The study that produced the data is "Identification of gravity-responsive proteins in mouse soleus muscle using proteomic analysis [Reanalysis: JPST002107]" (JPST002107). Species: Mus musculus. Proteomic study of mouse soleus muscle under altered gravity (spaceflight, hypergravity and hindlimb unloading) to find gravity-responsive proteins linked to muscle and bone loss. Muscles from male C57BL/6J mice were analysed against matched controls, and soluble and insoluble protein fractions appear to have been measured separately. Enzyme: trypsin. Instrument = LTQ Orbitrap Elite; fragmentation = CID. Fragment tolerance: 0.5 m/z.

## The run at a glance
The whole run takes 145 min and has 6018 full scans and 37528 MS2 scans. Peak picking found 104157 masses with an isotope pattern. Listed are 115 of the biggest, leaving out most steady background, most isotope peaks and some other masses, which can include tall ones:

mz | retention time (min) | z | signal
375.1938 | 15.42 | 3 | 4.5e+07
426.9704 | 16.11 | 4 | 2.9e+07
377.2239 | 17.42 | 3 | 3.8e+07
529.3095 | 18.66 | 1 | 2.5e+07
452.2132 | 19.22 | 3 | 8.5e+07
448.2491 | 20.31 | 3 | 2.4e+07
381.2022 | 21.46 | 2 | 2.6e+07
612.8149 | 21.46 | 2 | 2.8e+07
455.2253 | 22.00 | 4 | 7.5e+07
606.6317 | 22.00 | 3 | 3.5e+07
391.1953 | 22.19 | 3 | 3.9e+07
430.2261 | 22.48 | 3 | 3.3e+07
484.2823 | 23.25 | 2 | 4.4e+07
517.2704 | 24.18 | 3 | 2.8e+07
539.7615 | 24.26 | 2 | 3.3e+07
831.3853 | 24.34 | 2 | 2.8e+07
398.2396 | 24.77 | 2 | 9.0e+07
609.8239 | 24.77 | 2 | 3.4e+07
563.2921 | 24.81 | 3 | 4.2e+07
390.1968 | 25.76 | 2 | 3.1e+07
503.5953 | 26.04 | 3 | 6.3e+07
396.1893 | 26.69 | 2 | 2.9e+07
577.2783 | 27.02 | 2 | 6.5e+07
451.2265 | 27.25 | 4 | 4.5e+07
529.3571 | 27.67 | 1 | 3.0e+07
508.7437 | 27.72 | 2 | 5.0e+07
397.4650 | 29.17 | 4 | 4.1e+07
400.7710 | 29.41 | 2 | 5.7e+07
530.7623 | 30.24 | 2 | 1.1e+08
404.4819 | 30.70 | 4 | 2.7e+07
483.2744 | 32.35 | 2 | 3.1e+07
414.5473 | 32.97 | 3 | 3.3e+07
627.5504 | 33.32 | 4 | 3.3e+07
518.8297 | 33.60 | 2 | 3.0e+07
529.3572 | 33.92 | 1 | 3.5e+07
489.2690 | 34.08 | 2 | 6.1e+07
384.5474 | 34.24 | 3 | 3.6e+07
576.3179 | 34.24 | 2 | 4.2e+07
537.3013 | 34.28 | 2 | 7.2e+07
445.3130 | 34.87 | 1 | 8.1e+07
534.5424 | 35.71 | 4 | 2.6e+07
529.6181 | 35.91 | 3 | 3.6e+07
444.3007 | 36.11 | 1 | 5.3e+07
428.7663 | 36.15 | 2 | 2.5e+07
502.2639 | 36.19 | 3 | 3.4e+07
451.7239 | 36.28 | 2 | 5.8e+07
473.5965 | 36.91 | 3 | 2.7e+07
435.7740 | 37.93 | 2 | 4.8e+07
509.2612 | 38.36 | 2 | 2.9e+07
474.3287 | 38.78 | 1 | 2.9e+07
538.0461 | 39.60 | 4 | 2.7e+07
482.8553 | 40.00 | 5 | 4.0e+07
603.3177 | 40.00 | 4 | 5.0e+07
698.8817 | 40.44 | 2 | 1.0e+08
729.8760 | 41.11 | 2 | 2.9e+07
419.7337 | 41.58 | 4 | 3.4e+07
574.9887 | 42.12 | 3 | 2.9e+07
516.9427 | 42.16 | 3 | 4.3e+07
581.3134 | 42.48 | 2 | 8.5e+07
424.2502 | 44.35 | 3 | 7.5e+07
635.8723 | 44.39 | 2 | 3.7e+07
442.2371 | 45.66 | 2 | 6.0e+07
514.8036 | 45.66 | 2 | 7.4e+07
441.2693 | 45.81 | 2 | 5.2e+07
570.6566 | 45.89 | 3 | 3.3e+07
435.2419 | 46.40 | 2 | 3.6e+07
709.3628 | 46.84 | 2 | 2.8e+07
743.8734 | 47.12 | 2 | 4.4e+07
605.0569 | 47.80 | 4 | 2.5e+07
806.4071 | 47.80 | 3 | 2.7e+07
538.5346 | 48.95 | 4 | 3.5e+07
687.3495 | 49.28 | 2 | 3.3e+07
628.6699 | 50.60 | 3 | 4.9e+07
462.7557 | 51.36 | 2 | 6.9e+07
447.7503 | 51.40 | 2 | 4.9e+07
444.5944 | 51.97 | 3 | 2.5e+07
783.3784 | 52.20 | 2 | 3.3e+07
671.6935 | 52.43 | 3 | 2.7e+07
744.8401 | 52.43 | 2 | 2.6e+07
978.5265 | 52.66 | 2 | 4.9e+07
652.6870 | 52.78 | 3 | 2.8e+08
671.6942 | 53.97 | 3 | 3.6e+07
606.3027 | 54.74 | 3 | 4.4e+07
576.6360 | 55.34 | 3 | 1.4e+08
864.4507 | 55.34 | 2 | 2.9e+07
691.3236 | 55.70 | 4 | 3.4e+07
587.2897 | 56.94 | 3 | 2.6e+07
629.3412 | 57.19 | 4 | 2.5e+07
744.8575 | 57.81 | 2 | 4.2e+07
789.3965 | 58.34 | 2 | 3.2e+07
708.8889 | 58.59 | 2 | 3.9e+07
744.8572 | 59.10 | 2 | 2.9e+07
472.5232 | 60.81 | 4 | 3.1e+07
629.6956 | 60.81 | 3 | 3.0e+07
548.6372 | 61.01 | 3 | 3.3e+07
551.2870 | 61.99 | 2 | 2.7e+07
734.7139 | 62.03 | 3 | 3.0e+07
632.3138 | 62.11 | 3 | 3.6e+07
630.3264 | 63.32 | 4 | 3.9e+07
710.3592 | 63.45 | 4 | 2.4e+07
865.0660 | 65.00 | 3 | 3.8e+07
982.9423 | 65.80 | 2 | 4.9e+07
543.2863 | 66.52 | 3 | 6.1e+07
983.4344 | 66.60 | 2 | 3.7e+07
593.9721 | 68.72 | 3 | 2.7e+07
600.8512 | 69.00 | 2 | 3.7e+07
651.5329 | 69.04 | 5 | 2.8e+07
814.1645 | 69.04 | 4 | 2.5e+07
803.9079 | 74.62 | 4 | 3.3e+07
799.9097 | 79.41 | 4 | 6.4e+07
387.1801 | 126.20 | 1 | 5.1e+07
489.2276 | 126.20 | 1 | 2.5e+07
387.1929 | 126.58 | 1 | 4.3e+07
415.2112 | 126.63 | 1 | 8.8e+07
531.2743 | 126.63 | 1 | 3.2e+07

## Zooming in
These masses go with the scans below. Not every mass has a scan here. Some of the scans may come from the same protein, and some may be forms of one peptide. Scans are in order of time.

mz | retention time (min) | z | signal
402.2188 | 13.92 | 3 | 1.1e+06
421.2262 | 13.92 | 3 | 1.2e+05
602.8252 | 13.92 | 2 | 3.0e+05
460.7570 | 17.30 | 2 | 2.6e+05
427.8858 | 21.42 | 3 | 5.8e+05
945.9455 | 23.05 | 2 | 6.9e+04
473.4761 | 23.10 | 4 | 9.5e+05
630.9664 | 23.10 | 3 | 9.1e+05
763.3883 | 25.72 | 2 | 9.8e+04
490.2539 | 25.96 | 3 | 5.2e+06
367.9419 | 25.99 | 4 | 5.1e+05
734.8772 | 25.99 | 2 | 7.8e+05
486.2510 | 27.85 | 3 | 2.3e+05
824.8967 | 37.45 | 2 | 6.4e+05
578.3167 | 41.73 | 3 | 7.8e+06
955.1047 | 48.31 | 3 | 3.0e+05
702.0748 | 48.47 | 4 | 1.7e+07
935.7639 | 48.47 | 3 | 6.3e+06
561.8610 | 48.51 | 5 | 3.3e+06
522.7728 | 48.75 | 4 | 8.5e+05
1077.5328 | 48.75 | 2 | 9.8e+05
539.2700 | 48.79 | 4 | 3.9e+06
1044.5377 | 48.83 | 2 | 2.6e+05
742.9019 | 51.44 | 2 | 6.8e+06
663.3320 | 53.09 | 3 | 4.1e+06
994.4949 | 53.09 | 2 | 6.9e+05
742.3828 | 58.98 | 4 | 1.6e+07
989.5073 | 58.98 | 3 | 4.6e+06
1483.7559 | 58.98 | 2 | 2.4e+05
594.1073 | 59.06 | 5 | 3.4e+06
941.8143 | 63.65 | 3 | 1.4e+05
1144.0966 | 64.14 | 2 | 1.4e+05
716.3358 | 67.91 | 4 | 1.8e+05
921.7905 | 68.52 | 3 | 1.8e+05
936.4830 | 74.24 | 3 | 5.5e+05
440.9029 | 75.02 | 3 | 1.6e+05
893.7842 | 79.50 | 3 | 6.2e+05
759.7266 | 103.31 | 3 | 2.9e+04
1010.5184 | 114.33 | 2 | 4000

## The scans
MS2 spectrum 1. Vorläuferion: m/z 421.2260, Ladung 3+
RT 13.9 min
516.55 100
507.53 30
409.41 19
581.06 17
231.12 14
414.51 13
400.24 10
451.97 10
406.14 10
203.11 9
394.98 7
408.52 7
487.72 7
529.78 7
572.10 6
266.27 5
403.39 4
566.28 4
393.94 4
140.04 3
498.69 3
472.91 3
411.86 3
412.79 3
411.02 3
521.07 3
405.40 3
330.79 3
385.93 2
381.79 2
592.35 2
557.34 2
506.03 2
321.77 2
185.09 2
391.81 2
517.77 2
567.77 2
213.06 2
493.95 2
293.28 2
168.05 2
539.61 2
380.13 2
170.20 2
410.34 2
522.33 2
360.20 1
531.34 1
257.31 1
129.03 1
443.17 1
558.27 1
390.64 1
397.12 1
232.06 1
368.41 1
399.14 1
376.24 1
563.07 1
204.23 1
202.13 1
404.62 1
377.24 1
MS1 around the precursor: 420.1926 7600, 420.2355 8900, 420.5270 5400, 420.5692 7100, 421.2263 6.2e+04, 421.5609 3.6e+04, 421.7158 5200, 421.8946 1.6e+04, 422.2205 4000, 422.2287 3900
Possible sequences: unidentified

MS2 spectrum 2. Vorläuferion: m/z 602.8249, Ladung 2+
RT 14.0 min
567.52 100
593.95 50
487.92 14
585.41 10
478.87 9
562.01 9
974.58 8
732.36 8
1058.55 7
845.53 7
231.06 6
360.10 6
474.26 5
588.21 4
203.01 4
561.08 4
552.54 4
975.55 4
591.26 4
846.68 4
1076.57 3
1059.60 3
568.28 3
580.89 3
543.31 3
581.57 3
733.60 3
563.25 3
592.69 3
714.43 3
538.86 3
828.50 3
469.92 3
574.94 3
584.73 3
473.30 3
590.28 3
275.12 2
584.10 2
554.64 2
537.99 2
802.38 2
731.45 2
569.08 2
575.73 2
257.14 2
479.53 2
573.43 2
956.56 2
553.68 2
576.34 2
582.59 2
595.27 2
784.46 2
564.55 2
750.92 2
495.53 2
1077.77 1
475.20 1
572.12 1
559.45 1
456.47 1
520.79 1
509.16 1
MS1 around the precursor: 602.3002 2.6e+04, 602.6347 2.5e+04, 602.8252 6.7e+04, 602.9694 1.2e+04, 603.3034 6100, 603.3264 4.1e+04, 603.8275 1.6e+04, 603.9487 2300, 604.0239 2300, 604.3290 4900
Possible sequences: {"TEELEEAKKK": "near certain"}
Protein: Myosin-2 (Myh2, G3UW82) (or a close relative)
Ion assignments:
* 203.01 = a2
* 231.06 = b2
* 275.12 = y2
* 360.10 = b3
* 473.30 = b4
* 474.26 = y4
* 475.20 = y4+i
* 478.87 = y8-18^2
* 487.92 = y8^2
* 585.41 = y5-18
* 593.95 = p-18^2
* 714.43 = y6-18
* 732.36 = y6
* 802.38 = b7
* 828.50 = y7-17
* 845.53 = y7
* 846.68 = y7+i
* 974.58 = y8
* 975.55 = y8+i
* 1058.55 = b9
* 1059.60 = b9+i

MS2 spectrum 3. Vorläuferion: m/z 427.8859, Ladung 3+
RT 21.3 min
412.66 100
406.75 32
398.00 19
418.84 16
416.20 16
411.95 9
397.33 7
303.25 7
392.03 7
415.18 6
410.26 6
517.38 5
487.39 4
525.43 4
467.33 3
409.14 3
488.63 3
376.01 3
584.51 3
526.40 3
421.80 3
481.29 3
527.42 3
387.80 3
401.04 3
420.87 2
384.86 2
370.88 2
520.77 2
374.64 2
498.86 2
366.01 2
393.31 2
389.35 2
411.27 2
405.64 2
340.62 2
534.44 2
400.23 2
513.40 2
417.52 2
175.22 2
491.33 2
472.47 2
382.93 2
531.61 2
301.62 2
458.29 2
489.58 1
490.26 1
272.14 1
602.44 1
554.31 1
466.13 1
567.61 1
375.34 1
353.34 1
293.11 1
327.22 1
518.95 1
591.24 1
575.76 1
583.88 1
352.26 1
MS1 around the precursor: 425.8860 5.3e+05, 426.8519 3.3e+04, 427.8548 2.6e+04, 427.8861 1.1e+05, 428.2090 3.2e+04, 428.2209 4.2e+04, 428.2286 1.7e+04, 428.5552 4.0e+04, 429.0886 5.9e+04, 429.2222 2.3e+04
Possible sequences: {"TKYE(+57.02)TDAIQR": "toss-up", "TK(+57.02)YETDAIQR": "long shot", "(+57.02)-TKYETDAIQR": "long shot"}
Protein: Myosin-2 (Myh2, G3UW82) (or a close relative), if the peptide is right
Ion assignments under the best match:
* 303.25 = y2
* 398.00 = b6^2
* 416.20 = y3
* 487.39 = y4

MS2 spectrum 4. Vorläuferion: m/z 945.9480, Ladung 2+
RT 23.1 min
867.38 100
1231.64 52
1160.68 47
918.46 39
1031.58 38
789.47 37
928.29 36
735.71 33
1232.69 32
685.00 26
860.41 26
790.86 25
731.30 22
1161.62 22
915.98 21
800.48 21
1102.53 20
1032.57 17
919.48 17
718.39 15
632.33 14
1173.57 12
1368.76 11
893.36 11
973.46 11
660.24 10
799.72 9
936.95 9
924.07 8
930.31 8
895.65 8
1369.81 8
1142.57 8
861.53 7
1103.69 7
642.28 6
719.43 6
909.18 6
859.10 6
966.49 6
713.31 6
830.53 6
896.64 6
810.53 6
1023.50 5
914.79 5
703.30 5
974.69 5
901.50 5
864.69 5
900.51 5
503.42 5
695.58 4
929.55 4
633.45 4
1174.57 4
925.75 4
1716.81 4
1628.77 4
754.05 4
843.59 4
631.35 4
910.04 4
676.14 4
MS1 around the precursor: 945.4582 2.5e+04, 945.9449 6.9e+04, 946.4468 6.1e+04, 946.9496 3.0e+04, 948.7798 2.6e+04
Possible sequences: {"YEETHAELEASQKEAR": "near certain"}
Protein: Myosin-2 (Myh2, G3UW82)
Ion assignments:
* 503.42 = y4
* 631.35 = y5
* 632.33 = a5
* 642.28 = b5-18
* 660.24 = b5
* 685.00 = y12^2
* 703.30 = a6
* 713.31 = b6-18
* 718.39 = y6
* 719.43 = y6+i
* 731.30 = b6
* 735.71 = y13^2
* 789.47 = y7
* 860.41 = b7
* 861.53 = b7+i
* 864.69 = y15^2
* 900.51 = y8-18
* 901.50 = y8-17
* 918.46 = y8
* 919.48 = y8+i
* 936.95 = p-18^2
* 973.46 = b8
* 1031.58 = y9
* 1032.57 = y9+i
* 1102.53 = b9
* 1103.69 = b9+i
* 1142.57 = y10-18
* 1160.68 = y10
* 1161.62 = y10+i
* 1173.57 = b10
* 1174.57 = b10+i
* 1231.64 = y11
* 1232.69 = y11+i
* 1368.76 = y12
* 1369.81 = y12+i
* 1628.77 = b14-17
* 1716.81 = b15

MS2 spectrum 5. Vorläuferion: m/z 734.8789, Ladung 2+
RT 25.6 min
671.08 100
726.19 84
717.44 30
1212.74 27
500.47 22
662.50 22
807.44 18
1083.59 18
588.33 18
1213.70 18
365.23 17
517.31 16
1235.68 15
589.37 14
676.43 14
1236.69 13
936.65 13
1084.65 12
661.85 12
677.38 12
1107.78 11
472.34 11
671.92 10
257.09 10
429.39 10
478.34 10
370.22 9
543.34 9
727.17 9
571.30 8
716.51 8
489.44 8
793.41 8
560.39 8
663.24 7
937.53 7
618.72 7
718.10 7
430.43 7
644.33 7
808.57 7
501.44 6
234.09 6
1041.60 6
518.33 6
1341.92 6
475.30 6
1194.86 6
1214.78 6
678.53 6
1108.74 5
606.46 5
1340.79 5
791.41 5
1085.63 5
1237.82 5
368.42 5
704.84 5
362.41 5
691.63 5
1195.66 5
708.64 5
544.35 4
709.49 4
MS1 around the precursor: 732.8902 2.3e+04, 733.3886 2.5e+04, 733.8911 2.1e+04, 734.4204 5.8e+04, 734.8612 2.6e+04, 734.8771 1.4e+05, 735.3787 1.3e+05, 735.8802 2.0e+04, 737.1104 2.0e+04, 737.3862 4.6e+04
Possible sequences: {"KKEFEMSNLQSK": "near certain"}
Protein: Myosin-2 (Myh2, G3UW82) (or a close relative)
Ion assignments:
* 234.09 = y2
* 257.09 = b2
* 362.41 = y3
* 368.42 = b3-18
* 475.30 = y4
* 571.30 = y5-18
* 644.33 = b5-18
* 661.85 = b11^2 or y11-18^2
* 662.50 = b5
* 671.08 = y11^2
* 676.43 = y6
* 726.19 = p-18^2
* 793.41 = b6
* 807.44 = y7
* 808.57 = y7+i
* 936.65 = y8
* 937.53 = y8+i
* 1083.59 = y9
* 1084.65 = y9+i
* 1107.78 = b9
* 1108.74 = b9+i
* 1212.74 = y10
* 1213.70 = y10+i
* 1235.68 = b10
* 1236.69 = b10+i
* 1340.79 = y11

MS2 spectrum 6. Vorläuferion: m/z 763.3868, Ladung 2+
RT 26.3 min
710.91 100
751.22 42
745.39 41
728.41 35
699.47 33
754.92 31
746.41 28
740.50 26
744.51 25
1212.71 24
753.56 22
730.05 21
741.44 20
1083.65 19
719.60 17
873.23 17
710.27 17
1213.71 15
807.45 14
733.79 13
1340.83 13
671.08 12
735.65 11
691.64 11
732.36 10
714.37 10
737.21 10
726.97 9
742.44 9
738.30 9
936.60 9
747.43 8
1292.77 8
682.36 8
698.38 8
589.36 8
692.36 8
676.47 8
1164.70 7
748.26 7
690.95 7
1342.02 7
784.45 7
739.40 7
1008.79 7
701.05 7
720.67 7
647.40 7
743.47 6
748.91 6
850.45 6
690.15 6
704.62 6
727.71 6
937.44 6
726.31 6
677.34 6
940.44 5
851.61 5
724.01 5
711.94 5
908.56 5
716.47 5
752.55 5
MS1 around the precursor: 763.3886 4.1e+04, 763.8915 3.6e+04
Possible sequences: {"K(+57.02)KEFEMSNLQSK": "toss-up", "KK(+57.02)EFEMSNLQSK": "long shot", "(+57.02)-KKEFEMSNLQSK": "long shot"}
Protein: Myosin-2 (Myh2, G3UW82) (or a close relative)
Ion assignments under the best match:
* 589.36 = y5
* 671.08 = y11^2
* 676.47 = y6
* 691.64 = a5
* 719.60 = b5
* 720.67 = b5+i
* 807.45 = y7
* 850.45 = b6
* 936.60 = y8
* 1083.65 = y9
* 1164.70 = b9
* 1212.71 = y10
* 1213.71 = y10+i
* 1292.77 = b10
* 1340.83 = y11
* 1342.02 = y11+i

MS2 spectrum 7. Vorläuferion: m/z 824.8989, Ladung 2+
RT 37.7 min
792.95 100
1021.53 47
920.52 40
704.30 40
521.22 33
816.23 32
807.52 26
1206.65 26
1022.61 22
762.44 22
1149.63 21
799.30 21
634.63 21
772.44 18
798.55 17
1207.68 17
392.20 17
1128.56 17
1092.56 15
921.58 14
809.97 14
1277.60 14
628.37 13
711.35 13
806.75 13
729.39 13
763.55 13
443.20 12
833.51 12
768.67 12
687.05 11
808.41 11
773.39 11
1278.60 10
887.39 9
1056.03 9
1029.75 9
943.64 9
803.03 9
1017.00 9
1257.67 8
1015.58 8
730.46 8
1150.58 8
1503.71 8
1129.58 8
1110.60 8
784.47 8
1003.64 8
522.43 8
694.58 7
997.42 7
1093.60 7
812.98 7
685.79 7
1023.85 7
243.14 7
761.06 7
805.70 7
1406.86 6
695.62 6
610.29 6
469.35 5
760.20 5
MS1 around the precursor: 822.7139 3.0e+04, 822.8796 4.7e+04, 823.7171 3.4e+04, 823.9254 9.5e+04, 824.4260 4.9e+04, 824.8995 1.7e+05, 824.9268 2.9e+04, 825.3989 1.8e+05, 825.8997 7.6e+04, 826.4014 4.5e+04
Possible sequences: {"LEEAGGATSAQIEMNK": "near certain"}
Protein: Myosin-2 (Myh2, G3UW82) (or a close relative)
Ion assignments:
* 392.20 = y3
* 443.20 = b4
* 521.22 = y4
* 610.29 = b7-18
* 628.37 = b7
* 704.30 = y14^2
* 711.35 = b8-18
* 729.39 = b8
* 762.44 = y6
* 763.55 = y6+i
* 768.67 = y15^2
* 816.23 = p-18^2
* 833.51 = y7
* 887.39 = b10
* 920.52 = y8
* 921.58 = y8+i
* 997.42 = b11-18
* 1003.64 = y9-18
* 1015.58 = b11
* 1021.53 = y9
* 1022.61 = y9+i
* 1092.56 = y10
* 1093.60 = y10+i
* 1110.60 = b12-18
* 1128.56 = b12
* 1129.58 = b12+i
* 1149.63 = y11
* 1150.58 = y11+i
* 1206.65 = y12
* 1207.68 = y12+i
* 1257.67 = b13
* 1277.60 = y13
* 1278.60 = y13+i
* 1406.86 = y14

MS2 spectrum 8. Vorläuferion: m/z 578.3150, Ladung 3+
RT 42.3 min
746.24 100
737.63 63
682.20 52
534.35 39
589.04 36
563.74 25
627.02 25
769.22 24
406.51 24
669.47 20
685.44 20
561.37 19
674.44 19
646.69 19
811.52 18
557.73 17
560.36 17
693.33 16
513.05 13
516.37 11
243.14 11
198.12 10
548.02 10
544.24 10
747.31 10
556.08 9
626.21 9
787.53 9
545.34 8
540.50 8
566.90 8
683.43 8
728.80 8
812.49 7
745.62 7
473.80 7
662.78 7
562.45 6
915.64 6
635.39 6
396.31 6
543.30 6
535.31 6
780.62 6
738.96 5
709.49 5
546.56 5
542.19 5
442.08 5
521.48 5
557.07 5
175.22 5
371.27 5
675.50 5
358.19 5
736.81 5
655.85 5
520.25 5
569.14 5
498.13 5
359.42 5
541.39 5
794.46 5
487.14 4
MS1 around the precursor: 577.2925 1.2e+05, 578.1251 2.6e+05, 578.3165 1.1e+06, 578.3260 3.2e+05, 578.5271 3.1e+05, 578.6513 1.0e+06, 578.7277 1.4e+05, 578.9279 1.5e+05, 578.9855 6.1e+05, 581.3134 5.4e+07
Possible sequences: {"(+57.02)-GKQAFTQQIEELKR": "toss-up", "GK(+57.02)QAFTQQIEELKR": "long shot"}
Protein: Myosin-2 (Myh2, G3UW82) (or a close relative), if the peptide is right
Ion assignments under the best match:
* 175.22 = y1
* 243.14 = b2
* 371.27 = b3
* 473.80 = b8^2
* 561.37 = a5
* 589.04 = b5
* 646.69 = y10^2
* 674.44 = y5
* 675.50 = y5+i
* 682.20 = y11^2
* 746.24 = y12^2
* 787.53 = y6
* 915.64 = y7

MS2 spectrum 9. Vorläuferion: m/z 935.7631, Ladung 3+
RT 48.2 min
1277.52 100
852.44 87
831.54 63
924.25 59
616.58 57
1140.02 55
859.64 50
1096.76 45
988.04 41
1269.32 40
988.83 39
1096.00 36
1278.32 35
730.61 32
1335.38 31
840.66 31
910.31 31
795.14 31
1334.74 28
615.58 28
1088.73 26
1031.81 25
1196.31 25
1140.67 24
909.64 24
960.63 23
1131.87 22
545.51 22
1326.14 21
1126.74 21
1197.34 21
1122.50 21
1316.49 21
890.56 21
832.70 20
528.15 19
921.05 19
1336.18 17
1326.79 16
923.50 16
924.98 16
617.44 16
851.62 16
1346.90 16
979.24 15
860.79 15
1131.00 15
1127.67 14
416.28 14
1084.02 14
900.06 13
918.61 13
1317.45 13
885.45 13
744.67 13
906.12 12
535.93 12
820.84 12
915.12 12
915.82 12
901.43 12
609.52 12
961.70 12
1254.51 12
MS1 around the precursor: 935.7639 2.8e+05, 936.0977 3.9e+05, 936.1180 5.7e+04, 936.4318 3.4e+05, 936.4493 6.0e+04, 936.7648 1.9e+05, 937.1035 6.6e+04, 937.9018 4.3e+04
Possible sequences: {"HDC(+57.02)DLLREQYEEEQESKAELQR": "near certain"}
Protein: Myosin-2 (Myh2, G3UW82)
Ion assignments:
* 416.28 = y3
* 528.15 = b4
* 545.51 = y4
* 609.52 = y10^2
* 616.58 = y5
* 617.44 = y5+i
* 730.61 = b11^2
* 744.67 = y6
* 795.14 = b12^2
* 831.54 = y7
* 832.70 = y7+i
* 859.64 = b13^2
* 910.31 = b7
* 923.50 = b14^2
* 960.63 = y8
* 961.70 = y8+i
* 979.24 = b15-18^2
* 988.04 = b15^2
* 1031.81 = b16^2
* 1088.73 = y9
* 1131.00 = b18^2 or y18-18^2
* 1140.02 = y18^2
* 1277.52 = y20^2
* 1316.49 = b21^2
* 1334.74 = y21^2
* 1346.90 = y11

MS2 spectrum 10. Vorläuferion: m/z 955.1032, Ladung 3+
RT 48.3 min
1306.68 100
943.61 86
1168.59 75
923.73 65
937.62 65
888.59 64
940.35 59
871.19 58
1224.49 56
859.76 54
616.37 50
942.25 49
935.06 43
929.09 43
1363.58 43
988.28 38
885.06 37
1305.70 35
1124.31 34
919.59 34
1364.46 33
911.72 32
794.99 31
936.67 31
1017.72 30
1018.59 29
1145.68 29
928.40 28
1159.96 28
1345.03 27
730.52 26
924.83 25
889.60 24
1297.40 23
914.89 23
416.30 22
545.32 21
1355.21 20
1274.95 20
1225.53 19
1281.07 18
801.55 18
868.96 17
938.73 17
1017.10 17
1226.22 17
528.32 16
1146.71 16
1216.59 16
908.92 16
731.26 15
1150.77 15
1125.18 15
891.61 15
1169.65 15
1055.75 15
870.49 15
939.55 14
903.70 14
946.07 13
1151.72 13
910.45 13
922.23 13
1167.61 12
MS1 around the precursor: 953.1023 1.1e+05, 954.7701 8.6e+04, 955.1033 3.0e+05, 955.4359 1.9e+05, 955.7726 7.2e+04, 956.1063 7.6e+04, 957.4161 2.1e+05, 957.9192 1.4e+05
Compared with scan 9, the neutral mass is about 58.02 Da heavier. The peaks in common include scan 9's b11^2, b12^2, b13^2, b14^2, b15^2, y3, y4 and y5. Moved by the same mass, divided by the ion's charge: that scan's b21^2 to 1345.03, y18^2 to 1168.59, y21^2 to 1363.58.
Possible sequences: {"HDC(+57.02)DLLREQYEEEQESK(+58.01)AELQR": "likely"}
Protein: Myosin-2 (Myh2, G3UW82), if the peptide is right
Ion assignments:
* 416.30 = y3
* 528.32 = y4-17 or b4
* 545.32 = y4
* 616.37 = y5
* 730.52 = b11^2
* 794.99 = b12^2
* 859.76 = b13^2
* 871.19 = y20^3
* 910.45 = b7
* 923.73 = b14^2
* 988.28 = b15^2
* 1055.75 = y16^2
* 1124.31 = b17^2
* 1167.61 = b9
* 1168.59 = y18^2
* 1224.49 = b19^2
* 1226.22 = y19^2
* 1281.07 = b20^2
* 1345.03 = b21^2
* 1363.58 = y21^2

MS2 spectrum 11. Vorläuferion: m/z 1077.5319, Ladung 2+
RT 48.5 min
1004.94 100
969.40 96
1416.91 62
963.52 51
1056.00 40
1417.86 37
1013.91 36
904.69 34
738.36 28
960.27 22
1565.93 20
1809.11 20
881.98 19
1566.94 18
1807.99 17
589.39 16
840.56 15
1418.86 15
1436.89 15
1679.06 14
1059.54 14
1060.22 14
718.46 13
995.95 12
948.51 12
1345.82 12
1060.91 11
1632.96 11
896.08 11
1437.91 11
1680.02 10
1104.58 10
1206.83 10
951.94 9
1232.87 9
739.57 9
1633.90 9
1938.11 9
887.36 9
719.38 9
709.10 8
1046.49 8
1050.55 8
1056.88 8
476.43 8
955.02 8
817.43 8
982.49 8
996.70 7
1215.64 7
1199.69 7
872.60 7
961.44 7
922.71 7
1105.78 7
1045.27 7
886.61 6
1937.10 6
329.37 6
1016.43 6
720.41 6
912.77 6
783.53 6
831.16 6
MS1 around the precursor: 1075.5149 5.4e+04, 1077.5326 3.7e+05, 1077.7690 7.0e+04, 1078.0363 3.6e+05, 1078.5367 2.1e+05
Possible sequences: {"TKYETDAIQRTEELEEAK": "near certain"}
Protein: Myosin-2 (Myh2, G3UW82) (or a close relative)
Ion assignments:
* 329.37 = y3-18
* 476.43 = y4
* 589.39 = y5
* 709.10 = y12^2
* 718.46 = y6
* 738.36 = b6
* 783.53 = b13^2
* 872.60 = y15-18^2
* 904.69 = b15^2 or b8-18
* 922.71 = b8
* 948.51 = y8
* 969.40 = b16^2
* 1004.94 = b17^2
* 1050.55 = b9
* 1104.58 = y9
* 1206.83 = b10
* 1215.64 = y10-17
* 1232.87 = y10
* 1345.82 = y11
* 1416.91 = y12
* 1417.86 = y12+i
* 1436.89 = b12
* 1437.91 = b12+i
* 1565.93 = b13
* 1566.94 = b13+i
* 1632.96 = y14
* 1633.90 = y14+i
* 1679.06 = b14
* 1680.02 = b14+i
* 1807.99 = b15
* 1809.11 = b15+i
* 1937.10 = b16
* 1938.11 = b16+i

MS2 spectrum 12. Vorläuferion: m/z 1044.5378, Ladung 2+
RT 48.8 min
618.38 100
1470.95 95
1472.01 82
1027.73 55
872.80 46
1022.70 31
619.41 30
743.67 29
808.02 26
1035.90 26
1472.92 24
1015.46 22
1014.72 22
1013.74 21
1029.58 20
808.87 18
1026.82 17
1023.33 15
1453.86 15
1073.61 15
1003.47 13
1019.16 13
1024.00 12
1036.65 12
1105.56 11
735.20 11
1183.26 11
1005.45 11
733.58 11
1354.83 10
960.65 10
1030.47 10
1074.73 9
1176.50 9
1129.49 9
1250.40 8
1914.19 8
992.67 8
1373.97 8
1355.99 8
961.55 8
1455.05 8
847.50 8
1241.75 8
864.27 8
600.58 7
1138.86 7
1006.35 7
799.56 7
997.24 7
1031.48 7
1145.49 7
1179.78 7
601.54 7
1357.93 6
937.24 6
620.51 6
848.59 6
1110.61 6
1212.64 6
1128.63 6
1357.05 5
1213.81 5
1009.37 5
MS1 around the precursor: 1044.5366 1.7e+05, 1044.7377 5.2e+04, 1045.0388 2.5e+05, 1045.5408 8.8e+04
Possible sequences: {"SKEEEQQRLINDLTTQR": "near certain"}
Protein: Myosin-2 (Myh2, G3UW82)
Ion assignments:
* 618.38 = y5
* 619.41 = y5+i
* 733.58 = y6
* 743.67 = y12^2
* 808.02 = y13^2
* 847.50 = y7
* 872.80 = y14^2
* 937.24 = y15^2
* 960.65 = y8
* 1015.46 = b8
* 1073.61 = y9
* 1074.73 = y9+i
* 1110.61 = b9-18
* 1128.63 = b9
* 1212.64 = y10-17
* 1241.75 = b10
* 1357.93 = y11
* 1470.95 = b12
* 1472.01 = b12+i
* 1914.19 = b16

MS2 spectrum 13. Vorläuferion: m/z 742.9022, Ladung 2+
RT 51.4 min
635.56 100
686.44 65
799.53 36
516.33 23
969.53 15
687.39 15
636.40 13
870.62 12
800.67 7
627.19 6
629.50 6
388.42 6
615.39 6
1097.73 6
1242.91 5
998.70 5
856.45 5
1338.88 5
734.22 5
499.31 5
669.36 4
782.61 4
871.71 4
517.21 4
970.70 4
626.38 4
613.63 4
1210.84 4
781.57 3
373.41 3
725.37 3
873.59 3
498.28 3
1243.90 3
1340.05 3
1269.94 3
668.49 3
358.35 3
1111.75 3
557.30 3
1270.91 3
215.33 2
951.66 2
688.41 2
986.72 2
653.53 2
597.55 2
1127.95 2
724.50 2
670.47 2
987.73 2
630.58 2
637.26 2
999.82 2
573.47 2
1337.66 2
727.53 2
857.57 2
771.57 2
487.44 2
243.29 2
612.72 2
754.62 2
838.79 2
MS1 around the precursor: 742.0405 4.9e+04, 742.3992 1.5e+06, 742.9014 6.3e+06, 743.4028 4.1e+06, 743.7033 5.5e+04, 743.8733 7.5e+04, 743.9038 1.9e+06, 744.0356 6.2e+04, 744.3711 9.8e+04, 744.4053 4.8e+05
Possible sequences: {"IEDEQAIGIQLQK": "near certain"}
Protein: Myosin-2 (Myh2, G3UW82)
Ion assignments:
* 215.33 = a2
* 358.35 = b3
* 388.42 = y3
* 499.31 = y4-17
* 516.33 = y4
* 517.21 = y4+i
* 615.39 = b5
* 629.50 = y5
* 630.58 = y5+i
* 686.44 = y6 or b6
* 799.53 = y7 or b7
* 856.45 = b8
* 857.57 = b8+i
* 870.62 = y8
* 871.71 = y8+i
* 951.66 = b9-18
* 969.53 = b9
* 970.70 = b9+i
* 998.70 = y9
* 999.82 = y9+i
* 1097.73 = b10
* 1210.84 = b11
* 1242.91 = y11
* 1243.90 = y11+i
* 1338.88 = b12
* 1340.05 = b12+i

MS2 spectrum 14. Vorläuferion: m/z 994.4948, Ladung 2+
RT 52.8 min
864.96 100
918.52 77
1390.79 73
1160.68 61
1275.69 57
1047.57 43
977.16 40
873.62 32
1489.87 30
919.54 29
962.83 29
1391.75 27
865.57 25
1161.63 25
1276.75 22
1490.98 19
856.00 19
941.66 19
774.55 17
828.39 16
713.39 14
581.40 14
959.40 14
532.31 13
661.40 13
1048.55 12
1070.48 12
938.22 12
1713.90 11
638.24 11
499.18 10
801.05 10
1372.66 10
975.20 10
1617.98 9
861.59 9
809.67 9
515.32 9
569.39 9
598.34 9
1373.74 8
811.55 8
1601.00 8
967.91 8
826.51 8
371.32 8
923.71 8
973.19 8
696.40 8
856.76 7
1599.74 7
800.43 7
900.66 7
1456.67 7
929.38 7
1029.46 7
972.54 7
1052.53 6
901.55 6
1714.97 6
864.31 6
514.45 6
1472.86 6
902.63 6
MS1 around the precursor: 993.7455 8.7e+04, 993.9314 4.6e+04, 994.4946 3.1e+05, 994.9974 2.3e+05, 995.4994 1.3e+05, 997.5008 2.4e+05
Possible sequences: {"LEQQVDDLEGSLEQEKK": "near certain"}
Protein: Myosin-2 (Myh2, G3UW82) (or a close relative)
Ion assignments:
* 371.32 = b3
* 499.18 = b4
* 514.45 = y4-18
* 515.32 = y4-17 or y9-18^2
* 532.31 = y4
* 598.34 = b5
* 638.24 = y11^2
* 661.40 = y5
* 696.40 = b6-17
* 713.39 = b6
* 774.55 = y6
* 800.43 = a7
* 809.67 = y14^2
* 811.55 = b7-17
* 828.39 = b7
* 861.59 = y7
* 873.62 = y15^2
* 900.66 = y8-18
* 918.52 = y8
* 919.54 = y8+i
* 938.22 = y16^2
* 1029.46 = y9-18
* 1047.57 = y9
* 1048.55 = y9+i
* 1052.53 = b9-18
* 1070.48 = b9
* 1160.68 = y10
* 1161.63 = y10+i
* 1275.69 = y11
* 1276.75 = y11+i
* 1372.66 = y12-18
* 1390.79 = y12
* 1391.75 = y12+i
* 1456.67 = b13
* 1472.86 = y13-17
* 1489.87 = y13
* 1490.98 = y13+i
* 1599.74 = y14-18
* 1617.98 = y14
* 1713.90 = b15
* 1714.97 = b15+i

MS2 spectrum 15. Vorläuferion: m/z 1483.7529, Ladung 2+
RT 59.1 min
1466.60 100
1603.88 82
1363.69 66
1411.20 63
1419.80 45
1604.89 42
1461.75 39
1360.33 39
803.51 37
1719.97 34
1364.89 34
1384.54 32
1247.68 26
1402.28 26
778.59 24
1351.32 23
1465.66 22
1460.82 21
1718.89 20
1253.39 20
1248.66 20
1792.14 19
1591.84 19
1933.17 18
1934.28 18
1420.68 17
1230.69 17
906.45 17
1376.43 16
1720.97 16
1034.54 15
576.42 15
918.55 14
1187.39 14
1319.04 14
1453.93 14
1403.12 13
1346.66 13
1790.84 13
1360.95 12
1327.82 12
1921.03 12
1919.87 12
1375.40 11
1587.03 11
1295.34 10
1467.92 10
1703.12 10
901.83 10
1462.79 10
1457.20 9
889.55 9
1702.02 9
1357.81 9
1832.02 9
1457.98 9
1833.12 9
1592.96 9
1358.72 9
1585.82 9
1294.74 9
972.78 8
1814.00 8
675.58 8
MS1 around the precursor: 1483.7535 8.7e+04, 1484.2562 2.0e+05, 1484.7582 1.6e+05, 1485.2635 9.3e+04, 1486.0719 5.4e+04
Possible sequences: {"KALQEAHQQTLDDLQAEEDKVNTLTK": "near certain"}
Protein: Myosin-2 (Myh2, G3UW82) (or a close relative)
Ion assignments:
* 576.42 = y5
* 675.58 = y6
* 778.59 = b7
* 803.51 = y7
* 889.55 = b8-17
* 906.45 = b8
* 918.55 = y8
* 1034.54 = b9
* 1230.69 = b11-18 or y11-17
* 1247.68 = y11
* 1248.66 = b11
* 1253.39 = b22^2
* 1327.82 = y23^2
* 1346.66 = b12-17
* 1357.81 = y12-18
* 1360.33 = b24^2
* 1363.69 = b12
* 1375.40 = y24-18^2
* 1384.54 = y24^2
* 1411.20 = b25^2 or y25-18^2
* 1419.80 = y25^2
* 1460.82 = b13-18
* 1461.75 = b13-17
* 1462.79 = b13-17+i
* 1585.82 = y14-18
* 1591.84 = b14
* 1592.96 = b14+i
* 1603.88 = y14
* 1604.89 = y14+i
* 1718.89 = y15
* 1719.97 = b15
* 1720.97 = b15+i
* 1790.84 = b16
* 1814.00 = y16-18
* 1832.02 = y16
* 1833.12 = y16+i
* 1919.87 = b17
* 1921.03 = b17+i

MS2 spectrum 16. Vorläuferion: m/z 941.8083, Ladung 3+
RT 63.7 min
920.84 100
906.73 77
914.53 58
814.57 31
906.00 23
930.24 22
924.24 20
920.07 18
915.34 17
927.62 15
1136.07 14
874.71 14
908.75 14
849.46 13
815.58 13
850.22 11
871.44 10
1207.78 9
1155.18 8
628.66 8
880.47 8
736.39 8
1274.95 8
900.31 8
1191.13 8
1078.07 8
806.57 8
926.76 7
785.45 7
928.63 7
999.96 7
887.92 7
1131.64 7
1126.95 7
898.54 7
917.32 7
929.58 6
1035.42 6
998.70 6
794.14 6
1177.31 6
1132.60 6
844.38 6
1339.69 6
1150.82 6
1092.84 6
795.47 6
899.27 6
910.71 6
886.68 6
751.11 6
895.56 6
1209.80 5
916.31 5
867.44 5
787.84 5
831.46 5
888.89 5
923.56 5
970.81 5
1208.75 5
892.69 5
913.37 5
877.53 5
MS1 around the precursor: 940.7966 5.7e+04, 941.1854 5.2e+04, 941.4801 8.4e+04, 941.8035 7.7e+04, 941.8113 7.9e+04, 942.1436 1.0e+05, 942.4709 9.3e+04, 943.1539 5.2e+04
Possible sequences: {"EFEM(+15.99)SNLQSKIEDEQ(+0.98)AIGIQLQKK": "toss-up", "EFEM(+15.99)SNLQ(+0.98)SKIEDEQAIGIQLQKK": "long shot", "EFEM(+15.99)SN(+0.98)LQSKIEDEQAIGIQLQKK": "long shot", "EFEM(+15.99)SNLQSKIEDEQAIGIQLQ(+0.98)KK": "long shot"}
Protein: Myosin-2 (Myh2, G3UW82)
Ion assignments under the best match:
* 751.11 = y13^2
* 814.57 = y7
* 815.58 = y7+i
* 867.44 = b7
* 871.44 = y15^2
* 906.00 = y16-18^2
* 914.53 = y16^2
* 927.62 = y8
* 928.63 = y8+i
* 998.70 = y9
* 1092.84 = y19^2
* 1136.07 = y20^2
* 1209.80 = y21^2

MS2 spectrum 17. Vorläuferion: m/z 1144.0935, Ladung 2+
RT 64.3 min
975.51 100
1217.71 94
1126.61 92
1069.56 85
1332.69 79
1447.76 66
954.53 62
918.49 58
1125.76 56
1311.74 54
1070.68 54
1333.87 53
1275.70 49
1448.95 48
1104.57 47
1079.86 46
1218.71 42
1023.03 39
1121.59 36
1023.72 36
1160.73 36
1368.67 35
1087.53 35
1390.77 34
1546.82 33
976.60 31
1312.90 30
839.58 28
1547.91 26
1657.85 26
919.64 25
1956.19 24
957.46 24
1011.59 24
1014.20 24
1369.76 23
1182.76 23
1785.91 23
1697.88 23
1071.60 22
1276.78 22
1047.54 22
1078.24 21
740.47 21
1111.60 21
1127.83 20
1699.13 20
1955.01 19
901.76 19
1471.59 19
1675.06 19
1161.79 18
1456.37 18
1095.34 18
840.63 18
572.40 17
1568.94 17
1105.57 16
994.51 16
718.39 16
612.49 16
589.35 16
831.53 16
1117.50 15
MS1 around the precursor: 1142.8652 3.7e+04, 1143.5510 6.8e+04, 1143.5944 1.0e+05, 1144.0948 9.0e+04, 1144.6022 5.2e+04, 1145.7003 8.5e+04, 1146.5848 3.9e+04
Possible sequences: {"IKLEQQVDDLEGSLEQEK(+58.01)K": "likely"}
Protein: Myosin-2 (Myh2, G3UW82) (or a close relative), if the peptide is right
Ion assignments:
* 572.40 = y4-18
* 612.49 = b5
* 740.47 = b6
* 839.58 = b7
* 840.63 = b7+i
* 954.53 = b8
* 1023.72 = y17^2
* 1069.56 = b9
* 1070.68 = b9+i
* 1087.53 = y18^2
* 1182.76 = b10
* 1218.71 = y10
* 1311.74 = b11
* 1312.90 = b11+i
* 1368.67 = b12
* 1369.76 = b12+i
* 1568.94 = b14
* 1657.85 = y14-18
* 1697.88 = b15
* 1785.91 = y15-18
* 1955.01 = b17
* 1956.19 = b17+i

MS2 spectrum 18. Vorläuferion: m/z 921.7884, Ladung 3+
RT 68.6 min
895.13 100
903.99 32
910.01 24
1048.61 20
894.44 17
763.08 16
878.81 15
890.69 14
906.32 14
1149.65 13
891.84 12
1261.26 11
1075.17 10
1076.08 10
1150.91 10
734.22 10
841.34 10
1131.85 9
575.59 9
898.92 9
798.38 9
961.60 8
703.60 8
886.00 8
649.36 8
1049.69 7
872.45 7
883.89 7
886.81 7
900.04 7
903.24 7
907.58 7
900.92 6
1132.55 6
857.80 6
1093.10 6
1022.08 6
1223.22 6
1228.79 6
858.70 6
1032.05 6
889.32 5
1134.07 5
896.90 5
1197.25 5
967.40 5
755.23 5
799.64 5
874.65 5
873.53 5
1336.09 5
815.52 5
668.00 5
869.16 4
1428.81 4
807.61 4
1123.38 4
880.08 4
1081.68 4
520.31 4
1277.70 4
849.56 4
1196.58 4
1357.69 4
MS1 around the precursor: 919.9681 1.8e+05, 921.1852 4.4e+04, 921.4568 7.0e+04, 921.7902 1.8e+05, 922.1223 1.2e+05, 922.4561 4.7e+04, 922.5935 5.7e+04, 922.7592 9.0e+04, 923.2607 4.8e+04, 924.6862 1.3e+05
Possible sequences: {"ELEEISERLEEAGGATSAQIEMNKK selected as M+1": "very likely"}
Protein: Myosin-2 (Myh2, G3UW82) (or a close relative)
Ion assignments:
* 520.31 = y4
* 575.59 = y10^2
* 649.36 = y5
* 668.00 = y13^2
* 703.60 = y14^2
* 763.08 = b14-18^2
* 807.61 = b15^2
* 878.81 = y24^3
* 890.69 = y7
* 961.60 = y8
* 1048.61 = y9
* 1049.69 = y9+i
* 1075.17 = y20^2
* 1081.68 = b9-18
* 1131.85 = y21^2
* 1149.65 = y10
* 1228.79 = b10
* 1277.70 = y12
* 1357.69 = b11
* 1428.81 = b12

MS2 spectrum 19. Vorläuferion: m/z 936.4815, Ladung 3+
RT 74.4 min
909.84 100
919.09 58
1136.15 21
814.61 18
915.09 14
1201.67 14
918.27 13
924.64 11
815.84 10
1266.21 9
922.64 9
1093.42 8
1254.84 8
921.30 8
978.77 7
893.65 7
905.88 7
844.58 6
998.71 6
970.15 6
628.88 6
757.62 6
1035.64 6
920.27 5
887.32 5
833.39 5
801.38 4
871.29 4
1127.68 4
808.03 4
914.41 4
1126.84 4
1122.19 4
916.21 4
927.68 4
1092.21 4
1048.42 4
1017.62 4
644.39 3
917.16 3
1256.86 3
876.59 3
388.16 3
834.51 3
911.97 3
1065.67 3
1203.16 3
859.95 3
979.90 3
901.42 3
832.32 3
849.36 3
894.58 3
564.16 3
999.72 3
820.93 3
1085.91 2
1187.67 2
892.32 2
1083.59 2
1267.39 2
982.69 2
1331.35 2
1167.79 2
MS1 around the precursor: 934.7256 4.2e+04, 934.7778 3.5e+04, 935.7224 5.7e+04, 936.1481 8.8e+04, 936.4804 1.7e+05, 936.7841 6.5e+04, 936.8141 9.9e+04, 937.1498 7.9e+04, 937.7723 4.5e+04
Possible sequences: {"EFEMSNLQSKIEDEQ(+0.98)AIGIQLQKK": "very likely"}
Protein: Myosin-2 (Myh2, G3UW82)
Ion assignments:
* 644.39 = y5
* 757.62 = y6
* 814.61 = y7
* 833.39 = b7-18
* 834.51 = b7-18+i
* 909.84 = y8-18
* 915.09 = y16^2
* 927.68 = y8
* 998.71 = y9
* 999.72 = y9+i
* 1035.64 = y18^2
* 1136.15 = y20^2
* 1201.67 = y21^2
* 1203.16 = b21^2
* 1256.86 = y11
* 1266.21 = y22^2

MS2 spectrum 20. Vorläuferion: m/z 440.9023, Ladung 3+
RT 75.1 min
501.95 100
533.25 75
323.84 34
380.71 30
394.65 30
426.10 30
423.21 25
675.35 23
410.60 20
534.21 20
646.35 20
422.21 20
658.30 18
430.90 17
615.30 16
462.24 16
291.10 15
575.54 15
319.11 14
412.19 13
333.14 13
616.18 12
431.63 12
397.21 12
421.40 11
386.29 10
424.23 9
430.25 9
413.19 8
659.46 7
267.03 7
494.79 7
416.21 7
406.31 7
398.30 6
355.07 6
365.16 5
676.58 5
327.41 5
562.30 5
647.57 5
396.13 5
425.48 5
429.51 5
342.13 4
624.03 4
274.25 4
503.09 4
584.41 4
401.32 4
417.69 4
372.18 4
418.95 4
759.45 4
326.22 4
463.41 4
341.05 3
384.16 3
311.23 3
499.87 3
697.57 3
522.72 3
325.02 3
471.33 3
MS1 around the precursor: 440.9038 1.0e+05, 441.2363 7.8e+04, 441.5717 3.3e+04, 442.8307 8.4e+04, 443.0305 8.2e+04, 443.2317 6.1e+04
Possible sequences: {"(+57.02)-NFDKILAEWK": "likely"}
Protein: Myosin-2 (Myh2, G3UW82) (or a close relative), if the peptide is right
Ion assignments:
* 291.10 = a2
* 319.11 = b2
* 323.84 = y5^2
* 333.14 = y2
* 380.71 = y6^2
* 394.65 = b6^2
* 421.40 = b7-18^2
* 430.25 = b7^2
* 462.24 = y3
* 463.41 = y3+i
* 494.79 = b8^2
* 501.95 = y8^2
* 533.25 = y4
* 534.21 = y4+i
* 562.30 = b4
* 575.54 = y9^2
* 646.35 = y5
* 675.35 = b5
* 759.45 = y6

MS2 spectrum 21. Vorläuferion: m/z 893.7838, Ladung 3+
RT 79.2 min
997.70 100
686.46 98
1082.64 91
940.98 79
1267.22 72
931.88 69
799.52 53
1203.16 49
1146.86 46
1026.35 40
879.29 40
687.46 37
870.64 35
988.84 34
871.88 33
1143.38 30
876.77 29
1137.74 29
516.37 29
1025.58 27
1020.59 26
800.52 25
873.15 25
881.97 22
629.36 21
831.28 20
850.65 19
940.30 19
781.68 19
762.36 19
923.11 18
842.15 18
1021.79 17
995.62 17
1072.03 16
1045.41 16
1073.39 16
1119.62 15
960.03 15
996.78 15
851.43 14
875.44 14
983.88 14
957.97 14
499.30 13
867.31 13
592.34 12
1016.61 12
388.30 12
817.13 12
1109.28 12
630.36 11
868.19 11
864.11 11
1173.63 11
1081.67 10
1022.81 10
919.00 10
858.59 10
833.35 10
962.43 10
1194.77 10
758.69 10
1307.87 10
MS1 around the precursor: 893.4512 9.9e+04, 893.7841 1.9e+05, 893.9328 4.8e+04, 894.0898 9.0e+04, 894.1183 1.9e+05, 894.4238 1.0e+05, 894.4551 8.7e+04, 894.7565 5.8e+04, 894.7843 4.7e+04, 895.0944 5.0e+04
Possible sequences: {"EFEMSNLQ(+0.98)SKIEDEQAIGIQLQK": "toss-up", "EFEMSNLQSKIEDEQ(+0.98)AIGIQLQK": "long shot", "EFEMSN(+0.98)LQSKIEDEQAIGIQLQK": "long shot"}
Protein: Myosin-2 (Myh2, G3UW82), if the peptide is right
Ion assignments under the best match:
* 388.30 = y3
* 499.30 = y4-17
* 516.37 = y4
* 629.36 = y5
* 686.46 = y6
* 687.46 = y6+i
* 799.52 = y7
* 800.52 = y7+i
* 833.35 = b7-18
* 850.65 = y15^2
* 870.64 = y8
* 940.98 = b16^2
* 962.43 = b8-18
* 997.70 = b17^2
* 1026.35 = b18^2
* 1072.03 = y19^2
* 1082.64 = b19^2
* 1137.74 = y20^2 or b20-18^2
* 1146.86 = b20^2
* 1203.16 = b21^2
* 1267.22 = b22^2

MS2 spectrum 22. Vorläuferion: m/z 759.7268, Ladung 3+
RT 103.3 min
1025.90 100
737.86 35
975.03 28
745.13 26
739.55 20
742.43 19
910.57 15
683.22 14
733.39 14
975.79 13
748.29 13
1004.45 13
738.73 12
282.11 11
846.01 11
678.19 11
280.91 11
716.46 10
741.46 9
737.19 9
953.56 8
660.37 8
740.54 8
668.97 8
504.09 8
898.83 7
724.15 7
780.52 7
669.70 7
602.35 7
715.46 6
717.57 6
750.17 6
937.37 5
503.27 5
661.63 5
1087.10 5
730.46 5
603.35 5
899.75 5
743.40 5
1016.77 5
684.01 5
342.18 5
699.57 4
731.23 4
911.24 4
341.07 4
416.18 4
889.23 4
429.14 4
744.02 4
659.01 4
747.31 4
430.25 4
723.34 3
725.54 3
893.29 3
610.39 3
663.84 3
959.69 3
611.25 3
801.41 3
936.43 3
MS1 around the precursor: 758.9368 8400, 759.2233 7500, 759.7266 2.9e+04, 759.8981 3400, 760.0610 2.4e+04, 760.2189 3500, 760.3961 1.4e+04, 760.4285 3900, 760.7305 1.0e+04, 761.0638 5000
Possible sequences: {"NLTEEMAGLDETIAKLTK(+43.01)EK": "long shot", "NLTEEMAGLDETIAKLTKEK(+43.01)": "long shot", "NLTEEMAGLDETIAK(+43.01)LTKEK": "long shot"}
Protein: Myosin-2 (Myh2, G3UW82) (or a close relative), if the peptide is right
Ion assignments under the best match:
* 716.46 = y12^2
* 745.13 = y13^2 or b14^2
* 780.52 = y14^2
* 846.01 = y15^2
* 910.57 = y16^2
* 975.03 = y17^2
* 1025.90 = y18^2

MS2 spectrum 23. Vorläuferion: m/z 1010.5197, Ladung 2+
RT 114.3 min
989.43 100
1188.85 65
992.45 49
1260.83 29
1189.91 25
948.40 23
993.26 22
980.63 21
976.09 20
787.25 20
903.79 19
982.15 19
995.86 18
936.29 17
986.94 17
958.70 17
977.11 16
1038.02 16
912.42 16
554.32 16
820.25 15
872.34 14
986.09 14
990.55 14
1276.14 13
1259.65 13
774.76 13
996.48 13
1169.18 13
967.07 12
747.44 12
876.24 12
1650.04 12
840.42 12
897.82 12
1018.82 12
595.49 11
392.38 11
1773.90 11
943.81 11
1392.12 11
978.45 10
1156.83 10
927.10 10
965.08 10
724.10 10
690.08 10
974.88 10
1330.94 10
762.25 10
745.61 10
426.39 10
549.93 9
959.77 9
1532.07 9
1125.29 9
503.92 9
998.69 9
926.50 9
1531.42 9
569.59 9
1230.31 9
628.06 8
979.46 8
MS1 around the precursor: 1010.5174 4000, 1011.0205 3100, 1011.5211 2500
Possible sequences: {"(+43.01)-NLTEEMAGLDETIAKLTK": "long shot"}
Protein: Myosin-2 (Myh2, G3UW82) (or a close relative), if the peptide is right
Ion assignments:
* 872.34 = b8-17
* 903.79 = y8
* 1018.82 = y9
* 1188.85 = y11
* 1189.91 = y11+i
* 1259.65 = y12

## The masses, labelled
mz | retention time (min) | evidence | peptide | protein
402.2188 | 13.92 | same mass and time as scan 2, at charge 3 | TEELEEAKKK | Myh2 (or a close relative)
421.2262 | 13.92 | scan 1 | unknown | -
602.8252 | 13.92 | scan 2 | TEELEEAKKK | Myh2 (or a close relative)
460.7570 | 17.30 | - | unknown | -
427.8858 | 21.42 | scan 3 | TKYE(+57.02)TDAIQR (only a guess) | Myh2 (or a close relative), if the peptide is right
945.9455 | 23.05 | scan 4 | YEETHAELEASQKEAR | Myh2
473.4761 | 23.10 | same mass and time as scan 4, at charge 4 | YEETHAELEASQKEAR | Myh2
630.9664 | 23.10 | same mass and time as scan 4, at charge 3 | YEETHAELEASQKEAR | Myh2
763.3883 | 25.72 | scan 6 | K(+57.02)KEFEMSNLQSK (site uncertain) | Myh2 (or a close relative)
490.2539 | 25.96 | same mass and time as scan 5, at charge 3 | KKEFEMSNLQSK | Myh2 (or a close relative)
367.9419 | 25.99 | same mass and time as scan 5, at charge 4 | KKEFEMSNLQSK | Myh2 (or a close relative)
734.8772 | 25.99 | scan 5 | KKEFEMSNLQSK | Myh2 (or a close relative)
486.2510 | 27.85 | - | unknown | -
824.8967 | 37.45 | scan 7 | LEEAGGATSAQIEMNK | Myh2 (or a close relative)
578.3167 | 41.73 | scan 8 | (+57.02)-GKQAFTQQIEELKR (uncertain) | Myh2 (or a close relative), if the peptide is right
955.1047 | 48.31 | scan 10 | HDC(+57.02)DLLREQYEEEQESK(+58.01)AELQR (uncertain) | Myh2, if the peptide is right
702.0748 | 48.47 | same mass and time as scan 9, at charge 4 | HDC(+57.02)DLLREQYEEEQESKAELQR | Myh2
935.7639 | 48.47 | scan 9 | HDC(+57.02)DLLREQYEEEQESKAELQR | Myh2
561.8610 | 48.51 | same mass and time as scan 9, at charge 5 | HDC(+57.02)DLLREQYEEEQESKAELQR | Myh2
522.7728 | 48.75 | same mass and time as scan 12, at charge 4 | SKEEEQQRLINDLTTQR | Myh2
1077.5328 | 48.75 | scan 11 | TKYETDAIQRTEELEEAK | Myh2 (or a close relative)
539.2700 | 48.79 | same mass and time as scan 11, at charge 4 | TKYETDAIQRTEELEEAK | Myh2 (or a close relative)
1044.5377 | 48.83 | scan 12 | SKEEEQQRLINDLTTQR | Myh2
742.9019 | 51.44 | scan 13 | IEDEQAIGIQLQK | Myh2
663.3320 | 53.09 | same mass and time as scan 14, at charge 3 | LEQQVDDLEGSLEQEKK | Myh2 (or a close relative)
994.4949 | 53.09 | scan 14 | LEQQVDDLEGSLEQEKK | Myh2 (or a close relative)
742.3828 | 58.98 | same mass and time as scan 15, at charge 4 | KALQEAHQQTLDDLQAEEDKVNTLTK | Myh2 (or a close relative)
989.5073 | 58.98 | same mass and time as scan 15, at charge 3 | KALQEAHQQTLDDLQAEEDKVNTLTK | Myh2 (or a close relative)
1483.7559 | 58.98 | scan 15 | KALQEAHQQTLDDLQAEEDKVNTLTK | Myh2 (or a close relative)
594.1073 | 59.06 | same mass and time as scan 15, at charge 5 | KALQEAHQQTLDDLQAEEDKVNTLTK | Myh2 (or a close relative)
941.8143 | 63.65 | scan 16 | EFEM(+15.99)SNLQSKIEDEQ(+0.98)AIGIQLQKK (site uncertain) | Myh2
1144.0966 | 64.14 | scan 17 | IKLEQQVDDLEGSLEQEK(+58.01)K (uncertain) | Myh2 (or a close relative), if the peptide is right
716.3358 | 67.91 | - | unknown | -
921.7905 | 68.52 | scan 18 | ELEEISERLEEAGGATSAQIEMNKK selected as M+1 | Myh2 (or a close relative)
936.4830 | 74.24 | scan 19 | EFEMSNLQSKIEDEQ(+0.98)AIGIQLQKK | Myh2
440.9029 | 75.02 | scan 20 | (+57.02)-NFDKILAEWK (uncertain) | Myh2 (or a close relative), if the peptide is right
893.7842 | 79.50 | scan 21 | EFEMSNLQ(+0.98)SKIEDEQAIGIQLQK (only a guess) | Myh2, if the peptide is right
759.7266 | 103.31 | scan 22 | NLTEEMAGLDETIAKLTK(+43.01)EK (only a guess) | Myh2 (or a close relative), if the peptide is right
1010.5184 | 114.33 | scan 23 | (+43.01)-NLTEEMAGLDETIAKLTK (only a guess) | Myh2 (or a close relative), if the peptide is right

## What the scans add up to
- Scans 2, 4, 5, 6, 7, 9, 11, 12, 13, 14, 15, 16, 18 and 19: 12 peptides of Myosin-2 (Myh2, G3UW82). These scans cover residues 1004-1029, 1034-1050, 1089-1114, 1149-1173, 1268-1284, 1345-1366, 1380-1399 and 1467-1482 of its 1942 residues. 7 of the peptides could also come from a close relative. Scans 3, 8, 10, 17, 20, 21, 22 and 23 may belong here too.